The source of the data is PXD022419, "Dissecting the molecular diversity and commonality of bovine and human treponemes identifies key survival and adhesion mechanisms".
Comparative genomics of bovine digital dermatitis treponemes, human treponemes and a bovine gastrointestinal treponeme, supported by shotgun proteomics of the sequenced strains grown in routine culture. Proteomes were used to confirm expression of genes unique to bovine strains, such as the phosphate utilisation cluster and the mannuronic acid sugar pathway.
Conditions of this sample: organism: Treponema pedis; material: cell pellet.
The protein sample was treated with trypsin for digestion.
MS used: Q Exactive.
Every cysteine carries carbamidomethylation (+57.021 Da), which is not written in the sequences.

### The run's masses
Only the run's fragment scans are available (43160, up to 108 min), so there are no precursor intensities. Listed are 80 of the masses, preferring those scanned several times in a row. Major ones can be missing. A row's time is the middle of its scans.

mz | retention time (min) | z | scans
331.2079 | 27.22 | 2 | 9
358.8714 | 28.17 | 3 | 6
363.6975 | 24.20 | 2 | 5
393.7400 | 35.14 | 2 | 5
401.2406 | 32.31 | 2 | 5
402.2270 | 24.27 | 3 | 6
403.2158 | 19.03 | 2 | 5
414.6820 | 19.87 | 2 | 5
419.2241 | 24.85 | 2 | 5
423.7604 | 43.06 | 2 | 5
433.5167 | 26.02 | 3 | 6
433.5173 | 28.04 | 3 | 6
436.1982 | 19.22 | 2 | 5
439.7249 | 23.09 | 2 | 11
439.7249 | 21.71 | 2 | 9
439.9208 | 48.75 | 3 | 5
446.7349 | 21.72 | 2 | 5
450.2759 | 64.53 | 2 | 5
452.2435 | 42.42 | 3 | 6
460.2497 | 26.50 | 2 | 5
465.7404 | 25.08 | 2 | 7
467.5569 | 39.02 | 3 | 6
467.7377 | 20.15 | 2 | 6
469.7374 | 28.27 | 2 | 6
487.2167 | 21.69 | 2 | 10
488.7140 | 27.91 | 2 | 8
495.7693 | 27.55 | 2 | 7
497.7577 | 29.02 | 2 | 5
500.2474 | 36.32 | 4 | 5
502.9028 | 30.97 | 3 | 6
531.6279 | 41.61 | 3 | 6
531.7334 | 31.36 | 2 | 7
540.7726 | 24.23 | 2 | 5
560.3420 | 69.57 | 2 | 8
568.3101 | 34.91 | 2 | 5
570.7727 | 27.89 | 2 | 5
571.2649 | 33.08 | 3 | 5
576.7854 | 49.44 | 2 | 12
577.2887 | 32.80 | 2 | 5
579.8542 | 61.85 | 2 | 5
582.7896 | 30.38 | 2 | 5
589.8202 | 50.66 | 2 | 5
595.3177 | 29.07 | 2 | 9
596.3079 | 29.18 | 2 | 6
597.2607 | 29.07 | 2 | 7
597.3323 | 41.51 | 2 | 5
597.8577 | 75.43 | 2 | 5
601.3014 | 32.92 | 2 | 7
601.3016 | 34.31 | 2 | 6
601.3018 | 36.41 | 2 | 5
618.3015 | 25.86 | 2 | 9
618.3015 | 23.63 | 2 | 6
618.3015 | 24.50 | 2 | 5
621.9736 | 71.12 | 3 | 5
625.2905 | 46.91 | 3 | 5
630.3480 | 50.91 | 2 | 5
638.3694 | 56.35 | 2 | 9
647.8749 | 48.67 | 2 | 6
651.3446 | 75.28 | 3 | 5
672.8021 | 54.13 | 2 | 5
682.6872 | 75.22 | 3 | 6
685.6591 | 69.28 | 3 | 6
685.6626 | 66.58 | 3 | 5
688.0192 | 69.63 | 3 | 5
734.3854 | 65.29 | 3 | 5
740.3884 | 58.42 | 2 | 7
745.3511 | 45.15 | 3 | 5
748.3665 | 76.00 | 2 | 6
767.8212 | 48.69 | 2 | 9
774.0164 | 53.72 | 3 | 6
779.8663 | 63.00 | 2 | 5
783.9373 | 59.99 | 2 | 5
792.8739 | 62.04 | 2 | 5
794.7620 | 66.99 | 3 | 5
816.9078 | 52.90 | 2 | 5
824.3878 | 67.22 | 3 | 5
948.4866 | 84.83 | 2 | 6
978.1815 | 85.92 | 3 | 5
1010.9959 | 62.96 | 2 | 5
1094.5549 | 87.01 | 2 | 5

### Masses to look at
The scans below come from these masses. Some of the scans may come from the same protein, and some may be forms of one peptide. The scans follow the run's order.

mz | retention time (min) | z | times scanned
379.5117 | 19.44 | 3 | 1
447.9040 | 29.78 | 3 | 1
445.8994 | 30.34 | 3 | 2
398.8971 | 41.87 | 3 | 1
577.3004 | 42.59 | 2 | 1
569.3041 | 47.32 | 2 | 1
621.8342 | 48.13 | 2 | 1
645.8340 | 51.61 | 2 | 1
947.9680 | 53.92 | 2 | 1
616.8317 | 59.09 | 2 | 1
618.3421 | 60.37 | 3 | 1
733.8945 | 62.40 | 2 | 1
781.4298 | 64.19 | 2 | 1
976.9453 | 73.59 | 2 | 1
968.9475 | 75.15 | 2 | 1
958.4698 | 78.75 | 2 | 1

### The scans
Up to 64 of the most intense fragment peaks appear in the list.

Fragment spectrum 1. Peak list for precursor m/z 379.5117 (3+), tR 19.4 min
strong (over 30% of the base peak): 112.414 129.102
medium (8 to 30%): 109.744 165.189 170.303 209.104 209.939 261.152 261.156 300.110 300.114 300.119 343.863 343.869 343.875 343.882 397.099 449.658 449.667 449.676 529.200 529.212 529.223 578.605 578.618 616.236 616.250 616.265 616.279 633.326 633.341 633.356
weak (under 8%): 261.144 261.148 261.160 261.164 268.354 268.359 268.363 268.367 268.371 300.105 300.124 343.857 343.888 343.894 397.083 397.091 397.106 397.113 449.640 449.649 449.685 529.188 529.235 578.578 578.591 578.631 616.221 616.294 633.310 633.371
Labelled peaks: y2+ +NK at 261.156, y4++ +M[Oxidation]I at 261.144, b4+ at 529.223, b5+ +S at 616.250, y1-H2O+ at 129.102, b2-NH3+ at 300.114
Best hit: CRPDSM[Oxidation]INK
Probability correct: 0.25

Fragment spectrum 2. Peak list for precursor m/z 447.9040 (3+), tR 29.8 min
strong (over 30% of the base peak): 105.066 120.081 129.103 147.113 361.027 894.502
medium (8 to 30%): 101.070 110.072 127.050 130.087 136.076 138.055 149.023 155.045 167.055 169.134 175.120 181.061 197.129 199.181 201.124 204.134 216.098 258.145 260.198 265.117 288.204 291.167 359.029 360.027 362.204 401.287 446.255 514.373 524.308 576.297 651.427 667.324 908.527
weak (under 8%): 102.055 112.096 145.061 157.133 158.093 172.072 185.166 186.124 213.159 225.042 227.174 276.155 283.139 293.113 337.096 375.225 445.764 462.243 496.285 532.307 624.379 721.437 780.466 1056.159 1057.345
Labelled peaks: y1+ +R at 175.120, y2+ +L at 288.204, y3+ +I at 401.287, y4+ +I at 514.373, y5+ +H at 651.427, y6+ +E at 780.466, y7+ +Q at 908.527, b2+ +SQ at 216.098, y1-NH3+ at 158.093, y7-H2O++ at 445.764, y7-NH3++ at 446.255, imm(Q) at 101.070, imm(E) at 102.055, imm(H) at 110.072
Best hit: SQAM[Oxidation]QEHIILR
Probability correct: 0.90
Not ruled out: SQTMQDHLILR, 0.05
The evidence is split between these peptides.

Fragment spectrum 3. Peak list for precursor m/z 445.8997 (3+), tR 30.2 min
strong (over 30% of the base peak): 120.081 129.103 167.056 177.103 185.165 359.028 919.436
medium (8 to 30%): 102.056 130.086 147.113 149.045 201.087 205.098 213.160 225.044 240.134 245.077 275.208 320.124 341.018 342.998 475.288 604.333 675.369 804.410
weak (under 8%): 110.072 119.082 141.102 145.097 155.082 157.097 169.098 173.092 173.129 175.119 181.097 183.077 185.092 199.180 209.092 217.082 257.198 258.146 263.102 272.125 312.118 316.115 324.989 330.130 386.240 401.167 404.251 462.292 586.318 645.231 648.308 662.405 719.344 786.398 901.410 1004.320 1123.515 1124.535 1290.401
Labelled peaks: y1+ +K at 147.113, y2+ +K at 275.208, y3+ +E at 404.251, y4+ +A at 475.288, y5+ +E at 604.333, y6+ +A at 675.369, y7+ +E at 804.410, y8+ +D at 919.436, b2+ +IV at 213.160, y1-H2O+ at 129.103, y1-NH3+ at 130.086, y2-H2O+ at 257.198, y3-H2O+ at 386.240, y5-H2O+ at 586.318, y7-H2O+ at 786.398, a2+ at 185.165, int. AEA at 272.125, int. EAE-H2O at 312.118, int. DEA at 316.115, int. GFD at 320.124, int. EAE at 330.130, int. EAEA at 401.167, imm(E) at 102.056, imm(F) at 120.081
Best hit: IVGFDEAEAEKK
Probability correct: 0.99

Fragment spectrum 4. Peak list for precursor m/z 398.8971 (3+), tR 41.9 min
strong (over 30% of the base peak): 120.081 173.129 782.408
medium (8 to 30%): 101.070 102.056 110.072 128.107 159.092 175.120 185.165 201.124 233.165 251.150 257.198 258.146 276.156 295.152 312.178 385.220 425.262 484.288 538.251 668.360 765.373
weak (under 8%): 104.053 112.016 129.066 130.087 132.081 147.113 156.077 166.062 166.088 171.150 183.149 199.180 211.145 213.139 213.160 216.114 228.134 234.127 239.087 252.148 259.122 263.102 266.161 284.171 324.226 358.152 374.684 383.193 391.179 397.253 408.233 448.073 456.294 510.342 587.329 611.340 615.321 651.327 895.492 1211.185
Labelled peaks: y1+ +R at 175.120, y2+ +H at 312.178, y3+ +I at 425.262, y4+ +W at 611.340, y5+ +G at 668.360, y6+ +N at 782.408, y7+ +L at 895.492, b2+ +TV at 201.124, y2-NH3+ at 295.152, y3-NH3+ at 408.233, y5-NH3+ at 651.327, y6-NH3+ at 765.373, y6-NH3++ at 383.193, a2+ at 173.129, int. VL-CO at 185.165, int. VL at 213.160, int. LN at 228.134, int. IH at 251.150, int. NGW at 358.152, imm(H) at 110.072, imm(W) at 159.092
Best hit: TVVLNGWIHR
Probability correct: 0.99
Likely co-fragmented peptide: IRDVMEEPLIIHK, charge 4, m/z 398.98; its peaks: y1+ at 147.113, y2+ at 284.171, b3+ at 385.220, y3+ at 397.253, b4+ at 484.288, y4+ at 510.342

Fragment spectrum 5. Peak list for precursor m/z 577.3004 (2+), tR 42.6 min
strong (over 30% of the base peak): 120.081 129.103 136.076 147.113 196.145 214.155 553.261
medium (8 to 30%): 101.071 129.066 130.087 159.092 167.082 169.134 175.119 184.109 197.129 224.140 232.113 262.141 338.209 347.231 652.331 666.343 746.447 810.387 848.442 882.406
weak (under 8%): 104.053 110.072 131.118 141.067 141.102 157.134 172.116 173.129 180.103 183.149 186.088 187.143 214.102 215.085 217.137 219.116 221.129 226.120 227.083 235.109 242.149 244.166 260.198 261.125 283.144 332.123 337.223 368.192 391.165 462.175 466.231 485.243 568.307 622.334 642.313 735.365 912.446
Labelled peaks: y1+ +K at 147.113, y2+ +D at 262.141, y4+ +GF at 466.231, y5+ +S at 553.261, y6+ +V at 652.331, y8+ +LM[Oxidation] at 912.446, b2+ +QI at 242.149, y1-H2O+ at 129.103, y1-NH3+ at 130.087, y7-CH4SO+ at 735.365, b2-H2O+ at 224.140, b3-H2O+ at 337.223, b3-NH3+ at 338.209, b4-NH3+ at 485.243, a1+ at 101.071, a2+ at 214.155, int. LM[Oxidation] at 261.125, int. M[Oxidation]VSG at 391.165, imm(M) at 104.053, imm(F) at 120.081
Best hit: QILM[Oxidation]VSGFDK
Probability correct: 0.80
Not ruled out: QLLM[Oxidation]VSGFDK, 0.20
Leucine and isoleucine cannot be told apart here.

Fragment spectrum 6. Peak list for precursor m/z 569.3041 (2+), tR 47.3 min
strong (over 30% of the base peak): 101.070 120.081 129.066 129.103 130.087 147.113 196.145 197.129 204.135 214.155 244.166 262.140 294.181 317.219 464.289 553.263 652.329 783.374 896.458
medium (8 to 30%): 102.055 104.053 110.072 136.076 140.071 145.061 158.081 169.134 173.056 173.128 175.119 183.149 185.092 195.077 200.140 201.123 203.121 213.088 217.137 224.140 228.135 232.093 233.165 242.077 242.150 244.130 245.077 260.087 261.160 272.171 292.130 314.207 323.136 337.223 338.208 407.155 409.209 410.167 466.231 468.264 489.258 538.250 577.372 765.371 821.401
Labelled peaks: y1+ +K at 147.113, y2+ +D at 262.140, y3+ +F at 409.209, y4+ +G at 466.231, y5+ +S at 553.263, y6+ +V at 652.329, y7+ +M at 783.374, y8+ +L at 896.458, b2+ +QI at 242.150, y1-H2O+ at 129.103, y1-NH3+ at 130.087, y2-H2O+ at 244.130, b2-H2O+ at 224.140, b3-H2O+ at 337.223, b3-NH3+ at 338.208, b4-H2O+ at 468.264, a1+ at 101.070, a2+ at 214.155, int. SG at 145.061, int. SGF at 292.130, int. SGFD at 407.155, imm(M) at 104.053, imm(F) at 120.081
Best hit: QILMVSGFDK
Probability correct: 0.80
Not ruled out: QLLMVSGFDK, 0.20
Leucine and isoleucine cannot be told apart here.

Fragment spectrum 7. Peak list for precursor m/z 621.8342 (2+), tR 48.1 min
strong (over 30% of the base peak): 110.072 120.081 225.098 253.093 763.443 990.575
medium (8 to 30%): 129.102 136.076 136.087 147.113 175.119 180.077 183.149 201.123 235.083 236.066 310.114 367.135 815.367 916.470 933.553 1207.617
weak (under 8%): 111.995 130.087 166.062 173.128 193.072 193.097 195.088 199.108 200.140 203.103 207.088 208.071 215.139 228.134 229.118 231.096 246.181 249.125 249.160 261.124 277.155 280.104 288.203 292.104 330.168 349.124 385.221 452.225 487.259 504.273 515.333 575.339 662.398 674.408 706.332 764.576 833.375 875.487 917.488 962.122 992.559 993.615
Labelled peaks: y1+ +R at 175.119, y2+ +L at 288.203, y4+ +LN at 515.333, y5+ +F at 662.398, y6+ +T at 763.443, y8+ +GI at 933.553, y9+ +G at 990.575, b2+ +DH at 253.093, b3+ +G at 310.114, b4+ +G at 367.135, y3-NH3+ at 385.221, b2-H2O+ at 235.083, b3-H2O+ at 292.104, b4-H2O+ at 349.124, a2+ at 225.098, int. HG at 195.088, int. LN-CO at 200.140, int. IT at 215.139, int. LN at 228.134, int. TF at 249.125, imm(H) at 110.072, imm(F) at 120.081
Best hit: DHGGITFLNLR
Probability correct: 0.99

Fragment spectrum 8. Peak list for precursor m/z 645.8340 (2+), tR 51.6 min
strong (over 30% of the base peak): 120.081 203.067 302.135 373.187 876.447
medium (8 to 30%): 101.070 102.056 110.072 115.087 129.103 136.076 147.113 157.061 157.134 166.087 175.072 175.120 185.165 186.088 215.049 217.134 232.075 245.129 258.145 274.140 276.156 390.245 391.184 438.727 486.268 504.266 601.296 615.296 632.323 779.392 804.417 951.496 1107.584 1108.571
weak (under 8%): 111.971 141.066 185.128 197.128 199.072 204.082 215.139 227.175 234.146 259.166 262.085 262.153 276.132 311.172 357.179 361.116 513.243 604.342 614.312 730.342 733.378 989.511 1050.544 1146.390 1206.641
Labelled peaks: y1+ +K at 147.113, y2+ +E at 276.156, y3+ +D at 391.184, y4+ +I at 504.266, y5+ +Q at 632.323, y6+ +F at 779.392, y7+ +P at 876.447, y7++ at 438.727, b2+ +SD at 203.067, b3+ +V at 302.135, y1-H2O+ at 129.103, y2-H2O+ at 258.145, y5-H2O+ at 614.312, y5-NH3+ at 615.296, y8-H2O++ at 486.268, a2+ at 175.072, a3+ at 274.140, int. PF-CO at 217.134, int. PF at 245.129, int. QID at 357.179, int. PFQ at 373.187, int. PFQID at 601.296, int. PFQIDE at 730.342, imm(Q) at 101.070, imm(E) at 102.056, imm(F) at 120.081
Best hit: SDVLPFQIDEK
Probability correct: 0.99

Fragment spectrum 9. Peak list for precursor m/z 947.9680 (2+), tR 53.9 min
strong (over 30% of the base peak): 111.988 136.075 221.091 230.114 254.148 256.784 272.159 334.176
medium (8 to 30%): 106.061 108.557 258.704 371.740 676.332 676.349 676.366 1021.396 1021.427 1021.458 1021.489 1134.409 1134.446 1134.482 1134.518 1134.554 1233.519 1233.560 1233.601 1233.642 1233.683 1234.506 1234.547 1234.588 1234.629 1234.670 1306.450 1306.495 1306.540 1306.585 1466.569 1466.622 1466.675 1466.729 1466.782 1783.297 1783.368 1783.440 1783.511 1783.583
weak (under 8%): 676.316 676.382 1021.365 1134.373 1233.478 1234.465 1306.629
Labelled peaks: y6+ at 676.349, y9+ +DDD at 1021.427, y10+ +I at 1134.518, y11+ +V at 1233.601, b2+ +YG at 221.091, b3+ +L at 334.176, int. GLT-H2O at 254.148, int. GLT at 272.159, imm(Y) at 136.075
Best hit: YGLTQVVIDDDASEELK
Probability correct: 0.90

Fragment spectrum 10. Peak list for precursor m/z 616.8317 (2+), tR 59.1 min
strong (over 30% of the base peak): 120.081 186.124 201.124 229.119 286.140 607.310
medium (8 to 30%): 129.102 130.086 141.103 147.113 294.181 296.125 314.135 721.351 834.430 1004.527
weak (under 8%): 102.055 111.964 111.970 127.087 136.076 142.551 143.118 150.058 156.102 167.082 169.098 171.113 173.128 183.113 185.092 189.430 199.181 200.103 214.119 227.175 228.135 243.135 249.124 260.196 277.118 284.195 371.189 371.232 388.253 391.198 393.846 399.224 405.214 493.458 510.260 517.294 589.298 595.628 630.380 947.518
Labelled peaks: y1+ +K at 147.113, y2+ +F at 294.181, y4+ +SE at 510.260, y5+ +P at 607.310, y6+ +N at 721.351, y7+ +L at 834.430, y8+ +L at 947.518, b2+ +DL at 229.119, b3+ +G at 286.140, b4+ +L at 399.224, y1-H2O+ at 129.102, y1-NH3+ at 130.086, y3-H2O+ at 405.214, y5-H2O+ at 589.298, a2+ at 201.124, a4+ at 371.232, int. LG-CO at 143.118, int. PS-H2O at 167.082, int. LG at 171.113, int. PS at 185.092, int. LL-CO at 199.181, int. LL at 227.175, int. LN at 228.135, int. EF-CO at 249.124, int. EF at 277.118, int. LGL at 284.195, int. PSE-H2O at 296.125, int. PSE at 314.135, imm(E) at 102.055, imm(F) at 120.081
Best hit: DLGLLNPSEFK
Probability correct: 0.99

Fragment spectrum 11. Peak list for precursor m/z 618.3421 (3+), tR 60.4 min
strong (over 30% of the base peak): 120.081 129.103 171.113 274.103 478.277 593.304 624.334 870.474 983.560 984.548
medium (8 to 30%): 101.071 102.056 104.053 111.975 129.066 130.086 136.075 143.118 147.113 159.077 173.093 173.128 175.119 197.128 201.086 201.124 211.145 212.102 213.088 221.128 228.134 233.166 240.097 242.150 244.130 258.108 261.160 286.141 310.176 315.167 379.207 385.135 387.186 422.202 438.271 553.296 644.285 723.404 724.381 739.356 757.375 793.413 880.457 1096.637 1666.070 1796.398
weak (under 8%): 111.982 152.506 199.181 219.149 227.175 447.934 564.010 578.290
Labelled peaks: y1+ +K at 147.113, y2+ +Y at 310.176, y3+ +K at 438.271, y4+ +D at 553.296, y5+ +A at 624.334, y6+ +V at 723.404, y9+ +ILF at 1096.637, b2+ +LG at 171.113, b3+ +A at 242.150, b7+ at 644.285, b8+ +L at 757.375, y1-H2O+ at 129.103, y1-NH3+ at 130.086, b8-H2O+ at 739.356, a2+ at 143.118, int. GA-CO at 101.071, int. GA at 129.066, int. TG at 159.077, int. AE-CO at 173.093, int. LI-CO at 199.181, int. AE at 201.086, int. LI at 227.175, int. LF-CO at 233.166, int. GAE-H2O at 240.097, int. DK at 244.130, int. GAE at 258.108, int. LF at 261.160, int. TGD at 274.103, int. GDL at 286.141, int. ADK at 315.167, int. TGDL at 387.186, imm(E) at 102.056, imm(F) at 120.081, imm(Y) at 136.075
Best hit: LGAETGDLILFVADKYK
Probability correct: 0.99

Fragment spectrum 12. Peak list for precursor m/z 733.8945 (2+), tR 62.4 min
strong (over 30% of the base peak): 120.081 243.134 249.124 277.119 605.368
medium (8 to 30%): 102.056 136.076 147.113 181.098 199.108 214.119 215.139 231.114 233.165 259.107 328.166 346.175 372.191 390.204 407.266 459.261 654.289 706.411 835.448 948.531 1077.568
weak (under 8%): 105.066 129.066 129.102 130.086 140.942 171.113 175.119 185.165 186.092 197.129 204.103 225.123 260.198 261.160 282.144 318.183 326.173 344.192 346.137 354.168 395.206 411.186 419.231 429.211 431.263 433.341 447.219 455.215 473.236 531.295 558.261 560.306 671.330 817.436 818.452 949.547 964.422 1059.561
Labelled peaks: y1+ +K at 147.113, y2+ +I at 260.198, y3+ +F at 407.266, y5+ +PT at 605.368, y6+ +T at 706.411, y7+ +E at 835.448, y8+ +I at 948.531, y9+ +E at 1077.568, b2+ +EF at 277.119, b3+ +L at 390.204, y1-H2O+ at 129.102, y1-NH3+ at 130.086, y7-H2O+ at 817.436, y9-H2O+ at 1059.561, b2-H2O+ at 259.107, b3-H2O+ at 372.191, a1+ at 102.056, a2+ at 249.124, int. TP-CO at 171.113, int. TP-H2O at 181.098, int. TP at 199.108, int. LE-CO at 215.139, int. LE-H2O at 225.123, int. FL-CO at 233.165, int. LE at 243.134, int. FL at 261.160, int. PTF-H2O at 328.166, int. PTF at 346.175, int. PTFI at 459.261, imm(F) at 120.081
Best hit: EFLEIETPTFIK
Probability correct: 0.99

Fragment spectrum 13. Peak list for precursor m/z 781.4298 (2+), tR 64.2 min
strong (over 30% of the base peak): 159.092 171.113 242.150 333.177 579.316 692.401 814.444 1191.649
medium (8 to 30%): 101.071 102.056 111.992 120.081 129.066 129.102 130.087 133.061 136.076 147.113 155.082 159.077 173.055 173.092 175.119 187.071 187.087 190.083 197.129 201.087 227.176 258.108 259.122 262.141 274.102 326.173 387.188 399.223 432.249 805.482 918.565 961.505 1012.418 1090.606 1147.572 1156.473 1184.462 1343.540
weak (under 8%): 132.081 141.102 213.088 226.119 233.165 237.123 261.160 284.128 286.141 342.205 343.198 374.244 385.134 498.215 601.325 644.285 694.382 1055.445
Against scan 11, the neutral mass is about 291.16 Da lighter. The peaks in common include that scan's b2+, b3+, b7+ and y1+. Shifted by that mass: scan 11's y4+ to 262.141 (y2+ here), y5+ to 333.177 (y3+ here), y6+ to 432.249 (y4+ here), y9+ to 805.482 (y7+ here).
Labelled peaks: y1+ +K at 147.113, y2+ +D at 262.141, y3+ +A at 333.177, y4+ +V at 432.249, y5+ +F at 579.316, y6+ +L at 692.401, y7+ +I at 805.482, y8+ +L at 918.565, y10+ +GD at 1090.606, y11+ +T at 1191.649, b2+ +LG at 171.113, b3+ +A at 242.150, b7+ at 644.285, y1-H2O+ at 129.102, y1-NH3+ at 130.087, int. GA-CO at 101.071, int. GA at 129.066, int. TG at 159.077, int. GD at 173.055, int. AE-CO at 173.092, int. AD at 187.071, int. AE at 201.087, int. LI at 227.176, int. LF-CO at 233.165, int. GAE at 258.108, int. LF at 261.160, int. TGD at 274.102, int. GDL at 286.141, int. DLI at 342.205, int. ILF at 374.244, int. TGDL at 387.188, int. GDLI at 399.223, imm(E) at 102.056, imm(F) at 120.081
Best hit: LGAETGDLILFVADK
Probability correct: 0.99

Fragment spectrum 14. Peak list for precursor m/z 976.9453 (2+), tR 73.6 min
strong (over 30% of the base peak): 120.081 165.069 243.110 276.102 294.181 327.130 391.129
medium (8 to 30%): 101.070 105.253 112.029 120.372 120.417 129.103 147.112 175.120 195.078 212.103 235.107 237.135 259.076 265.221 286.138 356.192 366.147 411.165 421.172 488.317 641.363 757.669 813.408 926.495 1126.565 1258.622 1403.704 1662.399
Labelled peaks: y1+ +K at 147.112, y2+ +F at 294.181, y5+ +FTV at 641.363, y7+ +GD at 813.408, y8+ +L at 926.495, y10+ +AE at 1126.565, b2+ +M[Oxidation]Q at 276.102, b3+ +D at 391.129, y1-H2O+ at 129.103, b2-CH4SO+ at 212.103, b2-NH3+ at 259.076, b3-CH4SO+ at 327.130, int. SF at 235.107, int. LGD at 286.138, int. SFM at 366.147, int. DASF at 421.172, imm(Q) at 101.070, imm(F) at 120.081
Best hit: M[Oxidation]QDASFMAELGDFTVFK
Probability correct: 0.99

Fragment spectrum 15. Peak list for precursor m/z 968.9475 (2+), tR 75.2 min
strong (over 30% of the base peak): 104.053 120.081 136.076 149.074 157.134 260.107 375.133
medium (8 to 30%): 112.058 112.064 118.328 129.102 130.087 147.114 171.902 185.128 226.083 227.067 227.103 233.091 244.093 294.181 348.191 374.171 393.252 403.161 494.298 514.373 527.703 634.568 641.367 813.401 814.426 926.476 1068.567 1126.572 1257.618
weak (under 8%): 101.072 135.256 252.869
Compared with scan 14, the neutral mass is about 16.00 Da lighter. Recurring here: scan 14's y1+, y2+, y5+ and y10+. Shifted by that mass: that scan's b2+ to 260.107, b3+ to 375.133.
Labelled peaks: y1+ +K at 147.114, y2+ +F at 294.181, y3+ +V at 393.252, y4+ +T at 494.298, y5+ +F at 641.367, y10+ at 1126.572, y11+ +M at 1257.618, b2+ +MQ at 260.107, b3+ +D at 375.133, y1-H2O+ at 129.102, y1-NH3+ at 130.087, int. QD at 244.093, int. FTV at 348.191, imm(Q) at 101.072, imm(M) at 104.053, imm(F) at 120.081
Best hit: MQDASFMAELGDFTVFK
Probability correct: 0.99

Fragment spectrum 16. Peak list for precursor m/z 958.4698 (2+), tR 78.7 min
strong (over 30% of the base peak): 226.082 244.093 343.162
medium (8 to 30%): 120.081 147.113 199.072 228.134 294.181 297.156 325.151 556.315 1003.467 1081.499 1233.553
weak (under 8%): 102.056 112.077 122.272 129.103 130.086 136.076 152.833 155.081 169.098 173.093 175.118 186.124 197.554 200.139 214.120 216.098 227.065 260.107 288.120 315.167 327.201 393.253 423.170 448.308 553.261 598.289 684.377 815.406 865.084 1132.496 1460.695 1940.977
Labelled peaks: y1+ +K at 147.113, y2+ +F at 294.181, y3+ +V at 393.253, y4+ +Y at 556.315, y5+ +Q at 684.377, y6+ +M at 815.406, y8+ +GM at 1003.467, y9+ +E at 1132.496, y10+ +T at 1233.553, y12+ +NL at 1460.695, b2+ +EN at 244.093, b3+ +V at 343.162, y1-H2O+ at 129.103, y1-NH3+ at 130.086, b2-H2O+ at 226.082, b2-NH3+ at 227.065, b3-H2O+ at 325.151, b5-NH3+ at 553.261, a1+ at 102.056, a2+ at 216.098, a3+ at 315.167, int. NV-CO at 186.124, int. LN-CO at 200.139, int. NV at 214.120, int. LN at 228.134, int. MQ at 260.107, int. TEG at 288.120, int. NVL at 327.201, int. MQY at 423.170, imm(F) at 120.081, imm(Y) at 136.076
Best hit: ENVLNLTEGMMQYVFK
Probability correct: 0.99

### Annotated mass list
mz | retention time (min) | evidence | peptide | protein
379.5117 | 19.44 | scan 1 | CRPDSM[Oxidation]INK (only a guess) | aspS, if the peptide is right
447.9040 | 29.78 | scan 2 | SQAM[Oxidation]QEHIILR | aspS
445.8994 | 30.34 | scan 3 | IVGFDEAEAEKK | aspS
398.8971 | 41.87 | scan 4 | TVVLNGWIHR | aspS
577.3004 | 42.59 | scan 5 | QILM[Oxidation]VSGFDK (I or L uncertain) | aspS
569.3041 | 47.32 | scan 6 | QILMVSGFDK (I or L uncertain) | aspS
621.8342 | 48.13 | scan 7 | DHGGITFLNLR | aspS
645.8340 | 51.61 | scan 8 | SDVLPFQIDEK | aspS
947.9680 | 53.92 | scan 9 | YGLTQVVIDDDASEELK | aspS
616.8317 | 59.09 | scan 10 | DLGLLNPSEFK | aspS
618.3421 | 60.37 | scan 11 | LGAETGDLILFVADKYK | aspS
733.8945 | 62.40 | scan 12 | EFLEIETPTFIK | aspS
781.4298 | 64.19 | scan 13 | LGAETGDLILFVADK | aspS
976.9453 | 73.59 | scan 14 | M[Oxidation]QDASFMAELGDFTVFK | aspS
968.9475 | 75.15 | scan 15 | MQDASFMAELGDFTVFK | aspS
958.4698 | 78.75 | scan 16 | ENVLNLTEGMMQYVFK | aspS

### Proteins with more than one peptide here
- Scans 2, 3, 4, 5, 6, 7, 8, 9, 10, 11, 12, 13, 14, 15 and 16: 13 peptides of Aspartate--tRNA(Asp/Asn) ligase (aspS, S6A155, Treponema pedis). These scans cover residues 21-30, 33-43, 46-62, 110-120, 138-148, 163-174, 206-215, 249-264, 300-316, 386-402, 418-428 and 505-516 of its 588 residues. Scan 1 may belong here too.